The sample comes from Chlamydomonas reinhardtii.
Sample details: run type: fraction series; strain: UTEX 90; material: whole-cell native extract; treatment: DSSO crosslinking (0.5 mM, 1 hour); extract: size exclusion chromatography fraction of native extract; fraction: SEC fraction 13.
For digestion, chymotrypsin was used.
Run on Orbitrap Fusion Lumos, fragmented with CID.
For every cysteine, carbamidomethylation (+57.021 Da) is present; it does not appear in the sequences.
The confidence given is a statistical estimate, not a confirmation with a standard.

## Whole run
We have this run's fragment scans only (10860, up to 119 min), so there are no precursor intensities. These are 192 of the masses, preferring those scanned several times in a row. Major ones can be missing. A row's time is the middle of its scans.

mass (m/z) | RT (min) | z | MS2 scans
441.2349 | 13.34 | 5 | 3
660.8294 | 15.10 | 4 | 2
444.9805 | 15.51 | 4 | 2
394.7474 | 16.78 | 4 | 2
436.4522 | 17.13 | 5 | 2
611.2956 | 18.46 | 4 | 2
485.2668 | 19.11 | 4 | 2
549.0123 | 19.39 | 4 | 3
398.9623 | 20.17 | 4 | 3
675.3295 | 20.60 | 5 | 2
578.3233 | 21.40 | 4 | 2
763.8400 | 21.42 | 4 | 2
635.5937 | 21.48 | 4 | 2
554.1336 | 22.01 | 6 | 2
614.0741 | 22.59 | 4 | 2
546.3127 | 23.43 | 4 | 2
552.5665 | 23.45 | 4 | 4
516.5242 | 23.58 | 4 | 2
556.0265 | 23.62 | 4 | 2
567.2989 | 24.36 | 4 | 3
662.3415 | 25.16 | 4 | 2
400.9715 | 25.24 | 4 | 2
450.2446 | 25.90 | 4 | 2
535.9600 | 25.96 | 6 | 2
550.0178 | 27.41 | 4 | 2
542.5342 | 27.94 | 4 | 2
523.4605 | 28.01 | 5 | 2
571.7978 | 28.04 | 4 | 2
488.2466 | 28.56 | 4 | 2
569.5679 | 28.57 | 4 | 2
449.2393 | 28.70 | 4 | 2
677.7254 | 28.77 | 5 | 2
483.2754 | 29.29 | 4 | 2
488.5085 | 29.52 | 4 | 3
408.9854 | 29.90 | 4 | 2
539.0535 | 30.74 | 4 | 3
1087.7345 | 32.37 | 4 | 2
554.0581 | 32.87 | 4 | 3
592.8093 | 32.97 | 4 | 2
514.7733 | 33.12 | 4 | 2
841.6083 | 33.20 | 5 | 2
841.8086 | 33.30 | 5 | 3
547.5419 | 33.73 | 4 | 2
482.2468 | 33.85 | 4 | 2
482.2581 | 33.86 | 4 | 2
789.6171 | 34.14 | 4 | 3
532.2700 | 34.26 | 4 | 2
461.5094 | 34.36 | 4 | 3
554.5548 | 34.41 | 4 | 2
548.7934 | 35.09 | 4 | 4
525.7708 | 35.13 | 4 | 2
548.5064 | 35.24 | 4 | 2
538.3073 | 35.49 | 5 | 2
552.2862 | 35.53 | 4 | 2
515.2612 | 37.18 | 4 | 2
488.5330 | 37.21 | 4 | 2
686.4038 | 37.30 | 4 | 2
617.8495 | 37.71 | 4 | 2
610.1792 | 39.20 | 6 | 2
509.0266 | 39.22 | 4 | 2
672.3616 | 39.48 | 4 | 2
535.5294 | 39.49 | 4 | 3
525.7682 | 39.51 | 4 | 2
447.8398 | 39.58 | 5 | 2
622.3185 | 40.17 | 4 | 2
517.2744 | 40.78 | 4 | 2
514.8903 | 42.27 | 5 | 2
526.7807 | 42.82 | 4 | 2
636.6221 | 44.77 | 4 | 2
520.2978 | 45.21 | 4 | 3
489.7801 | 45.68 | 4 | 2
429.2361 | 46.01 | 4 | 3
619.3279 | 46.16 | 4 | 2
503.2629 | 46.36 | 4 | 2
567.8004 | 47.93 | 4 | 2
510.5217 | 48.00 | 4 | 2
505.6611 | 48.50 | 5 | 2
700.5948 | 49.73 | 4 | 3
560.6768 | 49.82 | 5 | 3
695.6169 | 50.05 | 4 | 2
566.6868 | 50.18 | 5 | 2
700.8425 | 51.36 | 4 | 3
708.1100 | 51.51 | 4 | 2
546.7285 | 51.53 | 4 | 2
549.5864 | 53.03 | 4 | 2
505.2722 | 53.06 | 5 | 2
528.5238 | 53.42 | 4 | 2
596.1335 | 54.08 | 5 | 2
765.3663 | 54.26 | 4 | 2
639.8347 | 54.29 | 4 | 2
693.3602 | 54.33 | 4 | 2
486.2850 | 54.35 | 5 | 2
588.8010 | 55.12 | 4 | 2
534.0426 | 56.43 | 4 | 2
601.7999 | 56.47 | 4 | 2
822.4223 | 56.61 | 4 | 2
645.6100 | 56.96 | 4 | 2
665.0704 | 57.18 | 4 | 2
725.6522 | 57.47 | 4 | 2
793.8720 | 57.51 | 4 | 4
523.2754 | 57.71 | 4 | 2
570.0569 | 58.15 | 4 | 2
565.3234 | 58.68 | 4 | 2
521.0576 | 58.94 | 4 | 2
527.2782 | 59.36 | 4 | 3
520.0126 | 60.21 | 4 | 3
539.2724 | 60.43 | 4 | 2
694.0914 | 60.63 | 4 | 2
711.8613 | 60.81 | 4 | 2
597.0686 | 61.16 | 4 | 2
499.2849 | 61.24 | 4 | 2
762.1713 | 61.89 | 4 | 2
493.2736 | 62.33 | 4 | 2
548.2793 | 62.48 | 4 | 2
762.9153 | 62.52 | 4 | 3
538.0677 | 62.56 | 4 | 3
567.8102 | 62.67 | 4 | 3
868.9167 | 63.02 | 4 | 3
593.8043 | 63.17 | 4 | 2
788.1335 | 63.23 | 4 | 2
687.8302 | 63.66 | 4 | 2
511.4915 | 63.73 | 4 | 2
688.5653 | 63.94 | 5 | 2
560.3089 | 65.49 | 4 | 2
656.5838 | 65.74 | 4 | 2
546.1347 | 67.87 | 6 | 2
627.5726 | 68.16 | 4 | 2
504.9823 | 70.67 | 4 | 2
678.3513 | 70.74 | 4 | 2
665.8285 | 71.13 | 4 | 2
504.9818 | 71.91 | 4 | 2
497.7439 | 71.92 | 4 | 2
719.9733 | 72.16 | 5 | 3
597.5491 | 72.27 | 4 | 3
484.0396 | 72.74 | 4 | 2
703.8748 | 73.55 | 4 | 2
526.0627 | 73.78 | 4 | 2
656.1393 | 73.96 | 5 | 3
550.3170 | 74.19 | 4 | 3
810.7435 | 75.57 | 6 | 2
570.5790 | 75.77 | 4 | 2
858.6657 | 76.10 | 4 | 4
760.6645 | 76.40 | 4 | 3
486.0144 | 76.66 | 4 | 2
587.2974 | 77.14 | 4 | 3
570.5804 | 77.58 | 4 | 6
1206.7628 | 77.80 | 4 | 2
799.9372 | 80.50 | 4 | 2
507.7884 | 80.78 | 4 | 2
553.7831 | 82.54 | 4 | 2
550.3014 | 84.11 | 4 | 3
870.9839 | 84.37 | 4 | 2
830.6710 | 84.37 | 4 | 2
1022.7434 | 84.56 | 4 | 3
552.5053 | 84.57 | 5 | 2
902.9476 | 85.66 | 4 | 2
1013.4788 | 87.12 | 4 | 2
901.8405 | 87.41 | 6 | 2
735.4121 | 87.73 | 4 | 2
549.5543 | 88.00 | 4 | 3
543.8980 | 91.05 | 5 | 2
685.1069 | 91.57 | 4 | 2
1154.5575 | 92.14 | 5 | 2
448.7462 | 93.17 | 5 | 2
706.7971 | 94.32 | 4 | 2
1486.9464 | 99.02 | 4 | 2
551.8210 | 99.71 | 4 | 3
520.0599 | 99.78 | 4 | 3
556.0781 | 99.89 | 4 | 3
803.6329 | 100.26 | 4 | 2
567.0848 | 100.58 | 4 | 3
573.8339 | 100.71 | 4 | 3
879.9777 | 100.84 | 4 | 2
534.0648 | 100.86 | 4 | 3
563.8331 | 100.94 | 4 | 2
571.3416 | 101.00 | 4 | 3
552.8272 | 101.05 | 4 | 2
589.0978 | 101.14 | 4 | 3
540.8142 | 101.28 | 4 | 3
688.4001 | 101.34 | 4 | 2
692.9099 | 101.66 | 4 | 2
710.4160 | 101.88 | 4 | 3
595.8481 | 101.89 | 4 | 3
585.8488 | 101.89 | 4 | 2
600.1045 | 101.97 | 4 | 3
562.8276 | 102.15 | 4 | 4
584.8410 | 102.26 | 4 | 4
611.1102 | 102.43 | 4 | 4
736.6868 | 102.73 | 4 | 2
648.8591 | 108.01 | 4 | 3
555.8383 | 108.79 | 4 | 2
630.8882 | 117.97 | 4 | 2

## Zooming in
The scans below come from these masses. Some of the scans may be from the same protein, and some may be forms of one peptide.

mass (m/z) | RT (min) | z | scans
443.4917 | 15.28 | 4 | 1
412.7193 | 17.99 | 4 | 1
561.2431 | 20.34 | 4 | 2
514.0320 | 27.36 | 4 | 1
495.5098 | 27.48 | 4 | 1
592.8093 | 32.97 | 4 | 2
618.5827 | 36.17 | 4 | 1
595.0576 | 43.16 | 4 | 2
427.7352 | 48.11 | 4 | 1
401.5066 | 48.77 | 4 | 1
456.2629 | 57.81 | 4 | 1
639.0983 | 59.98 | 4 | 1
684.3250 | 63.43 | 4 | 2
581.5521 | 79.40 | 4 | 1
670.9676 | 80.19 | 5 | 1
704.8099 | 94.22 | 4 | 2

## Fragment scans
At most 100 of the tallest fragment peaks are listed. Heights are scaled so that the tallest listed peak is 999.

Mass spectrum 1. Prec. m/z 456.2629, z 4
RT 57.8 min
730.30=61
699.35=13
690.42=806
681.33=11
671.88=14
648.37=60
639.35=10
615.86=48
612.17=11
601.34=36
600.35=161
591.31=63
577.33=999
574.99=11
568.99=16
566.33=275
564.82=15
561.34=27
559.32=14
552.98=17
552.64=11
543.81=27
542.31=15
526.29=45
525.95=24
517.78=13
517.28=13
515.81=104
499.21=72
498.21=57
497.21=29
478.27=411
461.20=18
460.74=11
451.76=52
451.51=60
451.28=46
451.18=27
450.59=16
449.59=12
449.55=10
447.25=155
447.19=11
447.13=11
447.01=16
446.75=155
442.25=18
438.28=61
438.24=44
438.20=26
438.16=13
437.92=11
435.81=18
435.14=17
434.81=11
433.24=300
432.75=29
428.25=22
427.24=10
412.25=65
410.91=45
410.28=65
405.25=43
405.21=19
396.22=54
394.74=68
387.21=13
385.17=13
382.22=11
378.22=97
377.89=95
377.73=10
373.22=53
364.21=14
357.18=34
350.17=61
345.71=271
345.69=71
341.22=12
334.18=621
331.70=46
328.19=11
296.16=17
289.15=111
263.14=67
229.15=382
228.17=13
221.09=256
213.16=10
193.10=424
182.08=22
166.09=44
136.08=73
What each peak is: [(166.09, "y_1"), (228.17, "b_2"), (296.16, "b_5^2"), (345.69, "b_6^2"), (377.89, "y_10^3"), (378.22, "y_10^3 M+1"), (387.21, "b_7-H2O^2"), (394.74, "y_7^2"), (396.22, "b_7^2"), (410.91, "y_11^3"), (451.28, "y_8^2"), (451.51, "parent-H2O^4"), (451.76, "parent-NH3^4"), (460.74, "b_8^2"), (515.81, "y_9^2"), (517.28, "b_9^2"), (517.78, "b_9^2 M+1"), (566.33, "y_10^2"), (591.31, "b_5"), (615.86, "y_11^2")]
Best hit: VKSFEVTELPVRAAKF as its M+1 isotope (confidence 0.90)
From: Coatomer subunit beta' (CHLRE_02g118500v5, A8JGS8)

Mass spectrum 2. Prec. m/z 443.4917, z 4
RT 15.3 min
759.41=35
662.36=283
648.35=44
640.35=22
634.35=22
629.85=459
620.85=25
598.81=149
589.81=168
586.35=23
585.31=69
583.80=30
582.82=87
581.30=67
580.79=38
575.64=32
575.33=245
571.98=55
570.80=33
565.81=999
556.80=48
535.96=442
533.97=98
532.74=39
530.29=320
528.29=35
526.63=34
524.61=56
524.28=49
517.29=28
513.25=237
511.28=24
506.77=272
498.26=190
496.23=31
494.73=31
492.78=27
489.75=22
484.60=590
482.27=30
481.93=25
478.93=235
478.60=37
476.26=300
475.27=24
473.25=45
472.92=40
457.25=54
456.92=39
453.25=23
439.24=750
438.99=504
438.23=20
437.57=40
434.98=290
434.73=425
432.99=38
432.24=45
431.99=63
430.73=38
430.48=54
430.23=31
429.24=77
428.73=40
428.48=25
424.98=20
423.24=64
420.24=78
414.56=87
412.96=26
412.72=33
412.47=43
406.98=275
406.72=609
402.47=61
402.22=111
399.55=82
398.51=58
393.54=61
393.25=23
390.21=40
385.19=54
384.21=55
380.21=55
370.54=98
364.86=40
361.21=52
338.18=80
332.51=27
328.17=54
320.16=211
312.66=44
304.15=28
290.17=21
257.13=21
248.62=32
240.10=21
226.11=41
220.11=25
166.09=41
What each peak is: [(166.09, "y_1"), (248.62, "b_5-NH3^2"), (257.13, "b_5^2"), (290.17, "b_8^3"), (312.66, "b_6-NH3^2"), (320.16, "y_3"), (328.17, "b_3"), (338.18, "b_10^3"), (370.54, "b_11^3"), (380.21, "y_7^2"), (385.19, "b_4"), (399.55, "b_12^3"), (420.24, "y_12^3"), (429.24, "y_16^4"), (438.99, "parent-H2O^4"), (439.24, "parent-NH3^4"), (476.26, "y_4"), (481.93, "y_14^3"), (482.27, "y_14^3 M+1"), (484.60, "b_14^3"), (496.23, "b_5-NH3"), (498.26, "b_10-NH3^2"), (506.77, "b_10^2"), (513.25, "b_5"), (530.29, "y_10^2"), (533.97, "y_15^3"), (535.96, "b_16^3"), (556.80, "y_11-H2O^2"), (565.81, "y_11^2"), (571.98, "y_16^3"), (575.33, "y_5"), (589.81, "b_12-H2O^2"), (598.81, "b_12^2"), (620.85, "y_12-H2O^2"), (629.85, "y_12^2"), (648.35, "b_13^2"), (662.36, "y_6"), (759.41, "y_7")]
Best hit: GNRGQKARSGPSVRPGF (confidence 0.99)
From: Large ribosomal subunit protein uL15/eL18 domain-containing protein (CHLRE_14g612450v5, A0A2K3CXF2)

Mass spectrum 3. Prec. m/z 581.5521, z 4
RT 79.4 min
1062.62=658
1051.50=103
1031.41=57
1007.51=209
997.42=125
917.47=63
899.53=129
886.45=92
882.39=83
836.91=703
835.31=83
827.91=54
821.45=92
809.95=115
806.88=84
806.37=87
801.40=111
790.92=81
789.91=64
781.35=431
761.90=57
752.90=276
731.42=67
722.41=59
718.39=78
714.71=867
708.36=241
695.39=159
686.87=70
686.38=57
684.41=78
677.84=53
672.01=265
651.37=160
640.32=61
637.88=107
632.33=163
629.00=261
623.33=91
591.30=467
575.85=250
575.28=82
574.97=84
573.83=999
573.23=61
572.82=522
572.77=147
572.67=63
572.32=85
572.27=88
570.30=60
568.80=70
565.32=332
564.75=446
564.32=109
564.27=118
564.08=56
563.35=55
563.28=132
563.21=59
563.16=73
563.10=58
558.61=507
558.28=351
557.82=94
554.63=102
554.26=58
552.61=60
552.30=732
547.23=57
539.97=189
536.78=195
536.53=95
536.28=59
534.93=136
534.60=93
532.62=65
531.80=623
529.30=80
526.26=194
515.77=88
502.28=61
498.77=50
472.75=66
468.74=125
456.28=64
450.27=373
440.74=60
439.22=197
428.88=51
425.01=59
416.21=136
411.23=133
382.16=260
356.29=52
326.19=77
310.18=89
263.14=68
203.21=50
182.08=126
What each peak is: [(182.08, "y_1"), (310.18, "y_2"), (326.19, "y_5^2"), (439.22, "y_3"), (534.60, "b_13^3"), (534.93, "b_13^3 M+1"), (552.30, "y_4"), (557.82, "b_9^2"), (558.28, "b_14^3"), (558.61, "b_14^3 M+1"), (591.30, "b_15^3"), (629.00, "b_16^3"), (651.37, "y_5"), (672.01, "b_17^3"), (714.71, "b_18^3"), (722.41, "y_6"), (801.40, "b_13^2"), (827.91, "b_14-H2O^2"), (836.91, "b_14^2"), (886.45, "b_15^2"), (1007.51, "b_17^2")]
Best hit: REKLIDM(+15.99)IVEQDDAVLEKY (confidence 0.90)
From: Elongation factor G, chloroplastic (CHLRE_02g076250v5, A0A2K3E076)

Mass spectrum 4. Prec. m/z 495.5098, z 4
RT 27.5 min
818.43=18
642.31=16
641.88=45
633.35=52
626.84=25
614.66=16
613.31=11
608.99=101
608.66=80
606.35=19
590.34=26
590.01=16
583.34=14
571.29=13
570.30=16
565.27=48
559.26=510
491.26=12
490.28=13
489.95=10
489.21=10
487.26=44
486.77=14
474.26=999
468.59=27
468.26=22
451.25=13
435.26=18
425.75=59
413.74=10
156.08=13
What each peak is: [(156.08, "y_1"), (425.75, "y_8^2"), (474.26, "y_13^3"), (559.26, "b_4"), (565.27, "b_9^2"), (583.34, "y_5"), (608.66, "b_16^3"), (608.99, "b_16^3 M+1"), (642.31, "b_11^2"), (818.43, "b_14-H2O^2")]
Best hit: WRTDVRGEEPGLTRVAH (confidence 0.90)
From: Uncharacterized protein (CHLRE_07g352000v5, A0A2K3DLE7)

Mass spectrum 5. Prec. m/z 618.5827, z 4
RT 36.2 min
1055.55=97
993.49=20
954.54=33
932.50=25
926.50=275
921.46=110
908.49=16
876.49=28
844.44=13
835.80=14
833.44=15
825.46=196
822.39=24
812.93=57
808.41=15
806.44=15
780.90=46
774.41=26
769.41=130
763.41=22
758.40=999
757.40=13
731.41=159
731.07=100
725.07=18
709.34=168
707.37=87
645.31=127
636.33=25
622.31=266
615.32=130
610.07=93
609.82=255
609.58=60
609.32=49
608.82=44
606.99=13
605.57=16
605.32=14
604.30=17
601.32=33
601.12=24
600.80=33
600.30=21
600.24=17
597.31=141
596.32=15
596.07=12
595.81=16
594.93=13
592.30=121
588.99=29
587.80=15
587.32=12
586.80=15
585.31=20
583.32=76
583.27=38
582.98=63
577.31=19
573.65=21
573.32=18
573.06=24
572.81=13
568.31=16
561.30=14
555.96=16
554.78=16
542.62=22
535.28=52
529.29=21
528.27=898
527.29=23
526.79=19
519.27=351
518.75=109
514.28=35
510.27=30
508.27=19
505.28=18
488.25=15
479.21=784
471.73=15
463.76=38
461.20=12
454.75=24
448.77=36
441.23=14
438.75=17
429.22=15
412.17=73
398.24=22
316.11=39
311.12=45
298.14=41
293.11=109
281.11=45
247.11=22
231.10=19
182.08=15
What each peak is: [(281.11, "y_2"), (508.27, "y_4"), (555.96, "b_16^3"), (588.99, "b_17^3"), (608.82, "y_12-H2O^2"), (636.33, "y_5"), (707.37, "y_6"), (731.07, "b_21^3"), (731.41, "b_21^3 M+1"), (769.41, "b_22^3"), (774.41, "b_15-NH3^2"), (806.44, "y_7"), (833.44, "b_16^2")]
Best hit: GVKKAHLM(+15.99)EVQVNGGTVAQKVDF (confidence 0.70); or another sequence or form (confidence 0.30)
From: Uncharacterized protein (CHLRE_10g417700v5, A8ID84), if the peptide is right

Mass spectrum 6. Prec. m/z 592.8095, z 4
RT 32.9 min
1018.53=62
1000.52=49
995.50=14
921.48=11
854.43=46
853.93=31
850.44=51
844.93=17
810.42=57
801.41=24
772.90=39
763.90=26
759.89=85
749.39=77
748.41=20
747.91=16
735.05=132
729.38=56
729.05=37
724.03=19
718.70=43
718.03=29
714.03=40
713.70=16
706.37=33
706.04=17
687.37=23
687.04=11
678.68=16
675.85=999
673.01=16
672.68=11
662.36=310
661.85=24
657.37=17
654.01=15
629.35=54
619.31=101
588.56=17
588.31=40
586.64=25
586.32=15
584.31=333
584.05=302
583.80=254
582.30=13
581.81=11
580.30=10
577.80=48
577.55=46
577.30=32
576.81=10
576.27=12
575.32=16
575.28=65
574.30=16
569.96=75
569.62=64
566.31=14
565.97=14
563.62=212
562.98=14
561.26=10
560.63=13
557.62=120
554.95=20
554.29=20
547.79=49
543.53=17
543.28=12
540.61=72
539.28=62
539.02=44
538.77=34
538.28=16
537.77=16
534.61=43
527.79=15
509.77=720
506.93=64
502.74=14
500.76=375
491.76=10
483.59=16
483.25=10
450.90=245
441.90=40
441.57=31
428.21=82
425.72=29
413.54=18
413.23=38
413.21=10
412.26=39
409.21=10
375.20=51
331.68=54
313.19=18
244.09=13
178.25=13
What each peak is: [(331.68, "y_6^2"), (375.20, "y_7^2"), (409.21, "y_4"), (413.21, "b_11^3"), (425.72, "y_8^2"), (450.90, "b_12^3"), (483.25, "b_13^3"), (483.59, "b_13^3 M+1"), (500.76, "y_10-H2O^2"), (506.93, "b_14^3"), (509.77, "y_10^2"), (537.77, "b_10^2"), (538.28, "b_10^2 M+1"), (540.61, "b_15^3"), (543.28, "y_20^4"), (543.53, "y_20^4 M+1"), (566.31, "y_11^2"), (569.62, "b_16^3"), (569.96, "b_16^3 M+1"), (588.31, "parent-H2O^4"), (588.56, "parent-H2O^4 M+1"), (619.31, "b_11^2"), (654.01, "b_18^3"), (662.36, "y_6"), (675.85, "b_12^2"), (687.04, "b_19^3"), (687.37, "b_19^3 M+1"), (706.04, "b_20^3"), (706.37, "b_20^3 M+1"), (724.03, "y_20^3"), (735.05, "b_21^3"), (749.39, "y_7"), (759.89, "b_14^2"), (801.41, "b_15-H2O^2"), (810.42, "b_15^2"), (844.93, "b_16-H2O^2"), (850.44, "y_8"), (853.93, "b_16^2"), (854.43, "b_16^2 M+1"), (921.48, "y_9"), (1000.52, "y_10-H2O"), (1018.53, "y_10")]
Best hit: VVHGTERTGHYLPATSPRVGSF (confidence 0.99)
From: Uncharacterized protein (CHLRE_07g352000v5, A0A2K3DLE7)

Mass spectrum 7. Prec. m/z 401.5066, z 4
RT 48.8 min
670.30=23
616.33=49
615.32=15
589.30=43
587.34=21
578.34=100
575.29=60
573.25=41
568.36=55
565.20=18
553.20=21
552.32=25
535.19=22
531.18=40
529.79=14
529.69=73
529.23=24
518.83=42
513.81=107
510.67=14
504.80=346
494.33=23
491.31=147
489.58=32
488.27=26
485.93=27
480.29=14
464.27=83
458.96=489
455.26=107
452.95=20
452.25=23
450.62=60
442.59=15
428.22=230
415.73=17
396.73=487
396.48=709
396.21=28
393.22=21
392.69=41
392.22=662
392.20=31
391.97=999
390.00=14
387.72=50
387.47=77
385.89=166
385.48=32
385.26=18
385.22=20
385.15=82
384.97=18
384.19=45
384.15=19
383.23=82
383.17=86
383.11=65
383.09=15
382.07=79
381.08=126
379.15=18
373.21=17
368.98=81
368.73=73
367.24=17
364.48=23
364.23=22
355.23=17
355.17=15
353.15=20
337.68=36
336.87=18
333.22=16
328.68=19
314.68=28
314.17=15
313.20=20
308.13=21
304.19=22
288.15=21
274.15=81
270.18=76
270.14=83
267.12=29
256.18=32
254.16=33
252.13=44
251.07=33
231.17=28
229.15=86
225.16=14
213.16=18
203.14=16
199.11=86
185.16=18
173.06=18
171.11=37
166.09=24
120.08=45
What each peak is: -
Best hit: no reliable match

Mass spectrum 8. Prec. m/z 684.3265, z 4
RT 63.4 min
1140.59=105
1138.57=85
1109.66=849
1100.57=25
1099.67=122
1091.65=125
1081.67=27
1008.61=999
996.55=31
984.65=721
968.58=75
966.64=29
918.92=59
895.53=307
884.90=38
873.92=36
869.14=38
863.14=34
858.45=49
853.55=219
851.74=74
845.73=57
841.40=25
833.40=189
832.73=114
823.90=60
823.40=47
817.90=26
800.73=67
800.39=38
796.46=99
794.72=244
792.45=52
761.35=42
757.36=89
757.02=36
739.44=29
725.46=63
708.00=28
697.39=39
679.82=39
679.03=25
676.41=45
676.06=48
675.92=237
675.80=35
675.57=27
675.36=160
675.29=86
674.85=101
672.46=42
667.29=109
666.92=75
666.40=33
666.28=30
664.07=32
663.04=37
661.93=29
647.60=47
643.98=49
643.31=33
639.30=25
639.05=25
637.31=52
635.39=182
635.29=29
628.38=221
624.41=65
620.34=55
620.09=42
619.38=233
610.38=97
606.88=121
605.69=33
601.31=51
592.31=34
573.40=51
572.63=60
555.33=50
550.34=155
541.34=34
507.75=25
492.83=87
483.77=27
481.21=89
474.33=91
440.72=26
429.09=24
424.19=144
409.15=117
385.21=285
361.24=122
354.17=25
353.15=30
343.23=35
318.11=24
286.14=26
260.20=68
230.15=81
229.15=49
What each peak is: [(353.15, "y_3"), (440.72, "y_7-H2O^2"), (679.82, "parent-H2O^4"), (708.00, "b_19^3"), (757.02, "b_20^3"), (757.36, "b_20^3 M+1"), (761.35, "b_14^2"), (794.72, "b_21^3"), (817.90, "b_15^2"), (832.73, "b_22^3"), (851.74, "b_23^3"), (918.92, "b_17^2")]
Best hit: AFVEM(+15.99)ARKEDADAALSDERFINGY (confidence 0.90)
From: Eukaryotic translation initiation factor 3 subunit B (CHLRE_03g190100v5, A8IRV6)

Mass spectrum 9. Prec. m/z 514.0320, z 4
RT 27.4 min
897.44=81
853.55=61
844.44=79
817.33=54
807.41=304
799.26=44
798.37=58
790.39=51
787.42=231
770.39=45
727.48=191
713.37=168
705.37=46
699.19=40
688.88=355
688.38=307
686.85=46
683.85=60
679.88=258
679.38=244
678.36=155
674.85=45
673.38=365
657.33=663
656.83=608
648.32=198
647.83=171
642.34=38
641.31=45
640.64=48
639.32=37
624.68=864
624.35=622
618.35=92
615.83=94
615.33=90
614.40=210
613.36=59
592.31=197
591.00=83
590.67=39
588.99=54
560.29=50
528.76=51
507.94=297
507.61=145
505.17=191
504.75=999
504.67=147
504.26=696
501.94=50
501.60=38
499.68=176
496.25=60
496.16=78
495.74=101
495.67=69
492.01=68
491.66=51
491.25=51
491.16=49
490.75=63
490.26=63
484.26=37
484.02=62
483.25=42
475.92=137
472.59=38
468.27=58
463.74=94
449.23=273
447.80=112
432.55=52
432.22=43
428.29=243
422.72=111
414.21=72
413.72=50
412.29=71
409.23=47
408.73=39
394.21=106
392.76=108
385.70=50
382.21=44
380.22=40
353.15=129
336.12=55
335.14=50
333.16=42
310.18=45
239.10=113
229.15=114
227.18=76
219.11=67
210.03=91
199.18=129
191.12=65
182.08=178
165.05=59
What each peak is: -
Best hit: unknown

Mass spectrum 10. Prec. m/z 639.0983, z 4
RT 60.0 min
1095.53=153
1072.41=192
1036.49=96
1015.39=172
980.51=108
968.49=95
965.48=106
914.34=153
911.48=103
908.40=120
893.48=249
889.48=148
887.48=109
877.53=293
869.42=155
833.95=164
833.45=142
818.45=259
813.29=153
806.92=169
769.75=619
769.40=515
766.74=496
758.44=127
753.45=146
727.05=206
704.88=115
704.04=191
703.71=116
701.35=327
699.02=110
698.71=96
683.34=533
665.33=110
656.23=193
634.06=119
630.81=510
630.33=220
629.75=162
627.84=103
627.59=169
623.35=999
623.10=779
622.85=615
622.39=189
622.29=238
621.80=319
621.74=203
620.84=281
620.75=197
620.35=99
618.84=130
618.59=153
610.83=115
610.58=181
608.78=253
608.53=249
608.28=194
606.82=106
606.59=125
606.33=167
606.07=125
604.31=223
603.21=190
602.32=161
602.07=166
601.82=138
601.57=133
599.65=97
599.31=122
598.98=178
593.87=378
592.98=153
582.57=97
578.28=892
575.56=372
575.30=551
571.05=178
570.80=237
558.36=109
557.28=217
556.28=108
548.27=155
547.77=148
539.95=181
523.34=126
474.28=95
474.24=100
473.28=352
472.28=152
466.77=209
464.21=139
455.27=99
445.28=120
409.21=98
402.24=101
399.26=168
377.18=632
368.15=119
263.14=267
What each peak is: [(445.28, "y_4"), (558.36, "y_5"), (598.98, "b_15^3"), (620.84, "b_10^2"), (622.85, "parent-CH4SO^4"), (623.10, "parent-CH4SO^4 M+1"), (623.35, "parent-CH4SO^4 M+2"), (704.88, "b_12^2"), (727.05, "b_19^3"), (758.44, "y_7"), (769.40, "b_13^2"), (769.75, "b_20^3"), (833.45, "b_14^2"), (833.95, "b_14^2 M+1"), (887.48, "y_8")]
Best hit: SWRPRM(+15.99)PSLLPAEKEAEIAKNL as its M+1 isotope (confidence 0.90)
From: Eukaryotic translation initiation factor 3 subunit B (CHLRE_03g190100v5, A8IRV6)

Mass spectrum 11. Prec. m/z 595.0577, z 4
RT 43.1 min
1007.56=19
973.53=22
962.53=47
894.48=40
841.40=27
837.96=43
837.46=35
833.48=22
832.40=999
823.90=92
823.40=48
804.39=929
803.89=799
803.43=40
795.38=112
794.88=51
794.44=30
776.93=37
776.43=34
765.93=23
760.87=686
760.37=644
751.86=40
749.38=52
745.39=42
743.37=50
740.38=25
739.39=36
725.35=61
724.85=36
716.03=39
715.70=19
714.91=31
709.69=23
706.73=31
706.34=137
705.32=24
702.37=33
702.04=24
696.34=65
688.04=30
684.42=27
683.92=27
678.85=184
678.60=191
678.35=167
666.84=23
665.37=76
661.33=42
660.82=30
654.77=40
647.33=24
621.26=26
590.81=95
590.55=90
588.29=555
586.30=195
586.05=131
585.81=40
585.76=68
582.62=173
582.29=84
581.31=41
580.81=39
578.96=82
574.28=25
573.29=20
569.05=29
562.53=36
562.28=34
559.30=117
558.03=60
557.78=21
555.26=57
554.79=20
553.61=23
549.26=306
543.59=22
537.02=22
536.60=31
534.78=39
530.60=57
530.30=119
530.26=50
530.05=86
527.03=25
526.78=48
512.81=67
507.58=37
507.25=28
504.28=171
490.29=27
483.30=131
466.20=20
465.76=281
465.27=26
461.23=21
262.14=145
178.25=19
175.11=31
What each peak is: [(466.20, "b_10-H2O^2"), (574.28, "b_12^2"), (590.55, "parent-H2O^4"), (590.81, "parent-NH3^4"), (665.37, "y_12^2"), (666.84, "b_14^2"), (714.91, "y_13^2"), (715.70, "b_21^3"), (716.03, "b_21^3 M+1"), (749.38, "b_22^3"), (803.43, "y_7"), (837.46, "y_16^2"), (837.96, "y_16^2 M+1"), (962.53, "y_18^2")]
Best hit: SGGDHLHSGTVVGKLEGEREVTL (confidence 0.75); or another sequence or form (confidence 0.25)
From: Ribulose bisphosphate carboxylase large chain (rbcL, P00877), if the peptide is right

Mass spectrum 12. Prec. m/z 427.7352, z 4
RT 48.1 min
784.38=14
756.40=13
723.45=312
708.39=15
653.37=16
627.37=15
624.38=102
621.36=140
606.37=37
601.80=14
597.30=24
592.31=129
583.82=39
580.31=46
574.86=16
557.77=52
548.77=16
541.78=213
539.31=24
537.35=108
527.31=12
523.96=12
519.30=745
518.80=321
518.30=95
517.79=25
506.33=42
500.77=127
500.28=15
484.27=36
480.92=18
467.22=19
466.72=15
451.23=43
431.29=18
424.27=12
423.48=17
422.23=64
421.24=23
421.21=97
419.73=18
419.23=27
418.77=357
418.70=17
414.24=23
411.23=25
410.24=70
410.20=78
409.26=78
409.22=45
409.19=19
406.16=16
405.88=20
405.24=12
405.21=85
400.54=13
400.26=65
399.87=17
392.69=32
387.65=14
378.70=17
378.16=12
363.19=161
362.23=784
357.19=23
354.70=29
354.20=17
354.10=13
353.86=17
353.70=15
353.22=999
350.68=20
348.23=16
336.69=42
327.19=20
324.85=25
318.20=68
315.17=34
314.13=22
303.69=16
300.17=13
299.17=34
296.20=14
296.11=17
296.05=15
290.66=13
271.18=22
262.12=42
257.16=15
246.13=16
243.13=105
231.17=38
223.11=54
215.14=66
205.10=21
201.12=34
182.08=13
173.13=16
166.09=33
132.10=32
What each peak is: [(166.09, "y_1"), (354.70, "y_6^2"), (363.19, "b_9^3"), (451.23, "b_7^2"), (500.77, "b_8^2"), (506.33, "y_4"), (517.79, "y_9^2"), (601.80, "b_10^2"), (621.36, "y_5"), (708.39, "y_6")]
Best hit: RQKNM(+15.99)LNVSDVKLF (confidence 0.90)
From: Eukaryotic translation initiation factor 3 subunit B (CHLRE_03g190100v5, A8IRV6)

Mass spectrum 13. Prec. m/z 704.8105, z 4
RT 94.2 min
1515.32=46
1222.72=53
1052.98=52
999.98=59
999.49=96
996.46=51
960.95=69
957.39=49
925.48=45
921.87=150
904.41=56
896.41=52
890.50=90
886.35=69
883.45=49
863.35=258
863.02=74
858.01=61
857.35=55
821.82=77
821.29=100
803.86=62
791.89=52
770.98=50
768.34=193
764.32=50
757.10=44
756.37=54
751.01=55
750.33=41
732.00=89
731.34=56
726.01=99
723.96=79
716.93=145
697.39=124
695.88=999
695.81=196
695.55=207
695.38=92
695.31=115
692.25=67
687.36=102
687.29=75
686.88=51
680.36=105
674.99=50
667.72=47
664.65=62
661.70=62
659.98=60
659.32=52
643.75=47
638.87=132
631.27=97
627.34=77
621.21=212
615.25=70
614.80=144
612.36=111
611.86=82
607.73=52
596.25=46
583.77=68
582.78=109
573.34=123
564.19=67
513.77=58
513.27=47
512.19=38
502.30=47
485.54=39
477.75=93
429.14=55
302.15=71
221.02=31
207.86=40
What each peak is: -
Best hit: no reliable match

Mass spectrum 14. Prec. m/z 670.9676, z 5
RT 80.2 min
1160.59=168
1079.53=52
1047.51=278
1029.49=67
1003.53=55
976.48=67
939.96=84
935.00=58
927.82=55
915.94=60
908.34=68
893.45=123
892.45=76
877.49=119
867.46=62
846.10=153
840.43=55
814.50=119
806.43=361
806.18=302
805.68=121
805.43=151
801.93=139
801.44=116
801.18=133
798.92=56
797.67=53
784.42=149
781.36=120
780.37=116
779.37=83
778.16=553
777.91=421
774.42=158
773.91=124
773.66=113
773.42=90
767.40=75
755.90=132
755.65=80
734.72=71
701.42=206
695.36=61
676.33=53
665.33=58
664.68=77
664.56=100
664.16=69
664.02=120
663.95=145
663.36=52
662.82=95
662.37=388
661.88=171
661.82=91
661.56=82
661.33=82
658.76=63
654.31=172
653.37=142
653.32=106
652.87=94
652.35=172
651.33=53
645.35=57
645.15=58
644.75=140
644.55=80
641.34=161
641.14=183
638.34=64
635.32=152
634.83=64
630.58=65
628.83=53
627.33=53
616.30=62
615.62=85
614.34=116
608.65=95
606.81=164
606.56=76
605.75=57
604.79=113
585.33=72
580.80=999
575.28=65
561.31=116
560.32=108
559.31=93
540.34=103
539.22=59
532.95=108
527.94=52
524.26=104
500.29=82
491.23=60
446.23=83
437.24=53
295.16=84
What each peak is: [(500.29, "b_8^2"), (532.95, "b_13^3"), (585.33, "y_15^3"), (628.83, "b_10^2"), (645.15, "y_27^5"), (645.35, "y_27^5 M+1"), (701.42, "y_6"), (784.42, "y_20^3"), (798.92, "b_13^2"), (814.50, "y_7"), (846.10, "b_21^3"), (877.49, "y_15^2"), (935.00, "y_16^2")]
Best hit: KLPRFLEDEQPKDPEQTKQDLIEKIAQL as its M+1 isotope (confidence 0.60); or ERAREKERERERRRERERQQALRDI (confidence 0.05); or another sequence or form (confidence 0.35)
The fragments do not clearly separate these candidates.
From: Uncharacterized protein (CHLRE_06g278195v5, A8J906), if the peptide is right

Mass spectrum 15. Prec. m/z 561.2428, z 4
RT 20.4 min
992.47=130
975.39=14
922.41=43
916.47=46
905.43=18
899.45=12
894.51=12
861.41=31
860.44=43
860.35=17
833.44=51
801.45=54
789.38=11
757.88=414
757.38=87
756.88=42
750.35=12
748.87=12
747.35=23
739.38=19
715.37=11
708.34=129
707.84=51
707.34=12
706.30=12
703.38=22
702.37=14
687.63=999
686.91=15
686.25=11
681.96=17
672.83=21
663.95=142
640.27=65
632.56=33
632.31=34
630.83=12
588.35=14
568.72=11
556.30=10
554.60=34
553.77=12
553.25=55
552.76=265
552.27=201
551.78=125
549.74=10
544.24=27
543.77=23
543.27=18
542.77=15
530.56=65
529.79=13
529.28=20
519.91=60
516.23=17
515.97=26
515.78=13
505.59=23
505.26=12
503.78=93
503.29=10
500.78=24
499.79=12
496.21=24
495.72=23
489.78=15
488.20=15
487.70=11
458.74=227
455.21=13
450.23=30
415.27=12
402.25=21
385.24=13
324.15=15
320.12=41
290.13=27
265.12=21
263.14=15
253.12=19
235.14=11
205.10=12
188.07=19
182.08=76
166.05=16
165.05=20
What each peak is: [(182.08, "y_1"), (253.12, "y_2"), (324.15, "y_3"), (455.21, "b_12^3"), (553.77, "b_10^2"), (568.72, "y_11^2"), (640.27, "b_18^3"), (663.95, "b_19^3"), (687.63, "b_20^3")]
Best hit: DSRGRQVGSYPCGGCHGSAAY (confidence 0.75); or another sequence or form (confidence 0.25)
From: Uncharacterized protein (CHLRE_07g352000v5, A0A2K3DLE7), if the peptide is right

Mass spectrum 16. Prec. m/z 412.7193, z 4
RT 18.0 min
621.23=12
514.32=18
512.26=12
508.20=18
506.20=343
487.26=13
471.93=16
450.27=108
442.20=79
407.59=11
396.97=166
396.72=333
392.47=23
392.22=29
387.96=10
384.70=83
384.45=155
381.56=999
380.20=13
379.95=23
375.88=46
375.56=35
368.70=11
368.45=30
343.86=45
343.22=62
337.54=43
What each peak is: [(343.22, "y_9^3"), (381.56, "y_10^3"), (396.72, "parent-CH4SO^4"), (396.97, "parent-CH4SO^4 M+1"), (442.20, "b_4-CH4SO"), (450.27, "y_8^2"), (471.93, "y_12^3"), (506.20, "b_4"), (514.32, "y_9^2"), (621.23, "b_5")]
Best hit: SM(+15.99)RDDKGRLGVREL (confidence 0.90)
From: Eukaryotic translation initiation factor 3 subunit B (CHLRE_03g190100v5, A8IRV6)

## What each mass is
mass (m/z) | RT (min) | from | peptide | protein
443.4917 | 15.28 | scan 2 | GNRGQKARSGPSVRPGF | Large ribosomal subunit protein uL15/eL18 domain-containing protein (A0A2K3CXF2)
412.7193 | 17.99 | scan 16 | SM(+15.99)RDDKGRLGVREL | Eukaryotic translation initiation factor 3 subunit B (A8IRV6)
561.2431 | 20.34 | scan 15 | DSRGRQVGSYPCGGCHGSAAY (uncertain) | Uncharacterized protein (A0A2K3DLE7), if the peptide is right
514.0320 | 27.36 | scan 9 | unlabelled | -
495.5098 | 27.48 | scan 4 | WRTDVRGEEPGLTRVAH | Uncharacterized protein (A0A2K3DLE7)
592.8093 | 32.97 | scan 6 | VVHGTERTGHYLPATSPRVGSF | Uncharacterized protein (A0A2K3DLE7)
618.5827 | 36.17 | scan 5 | GVKKAHLM(+15.99)EVQVNGGTVAQKVDF (uncertain) | Uncharacterized protein (A8ID84), if the peptide is right
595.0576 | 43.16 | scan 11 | SGGDHLHSGTVVGKLEGEREVTL (uncertain) | rbcL, if the peptide is right
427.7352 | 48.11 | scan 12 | RQKNM(+15.99)LNVSDVKLF | Eukaryotic translation initiation factor 3 subunit B (A8IRV6)
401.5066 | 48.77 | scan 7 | unlabelled | -
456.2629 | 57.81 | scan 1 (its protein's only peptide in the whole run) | VKSFEVTELPVRAAKF as its M+1 isotope | Coatomer subunit beta' (A8JGS8) (rests on one peptide)
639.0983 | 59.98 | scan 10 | SWRPRM(+15.99)PSLLPAEKEAEIAKNL as its M+1 isotope | Eukaryotic translation initiation factor 3 subunit B (A8IRV6)
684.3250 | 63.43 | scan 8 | AFVEM(+15.99)ARKEDADAALSDERFINGY | Eukaryotic translation initiation factor 3 subunit B (A8IRV6)
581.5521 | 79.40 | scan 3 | REKLIDM(+15.99)IVEQDDAVLEKY | Elongation factor G, chloroplastic (A0A2K3E076)
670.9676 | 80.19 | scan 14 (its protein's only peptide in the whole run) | KLPRFLEDEQPKDPEQTKQDLIEKIAQL as its M+1 isotope (uncertain) | Uncharacterized protein (A8J906), if the peptide is right (rests on one peptide)
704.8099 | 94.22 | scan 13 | unlabelled | -

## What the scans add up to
- Scans 4 and 6: 2 peptides of Uncharacterized protein (CHLRE_07g352000v5, A0A2K3DLE7). These scans cover residues 270-291 and 310-326 of its 453 residues. Scan 15 may belong here too.
- Scans 8, 10, 12 and 16: 4 peptides of Eukaryotic translation initiation factor 3 subunit B (CHLRE_03g190100v5, A8IRV6). These scans cover residues 116-139, 409-422, 500-513 and 612-633 of its 718 residues.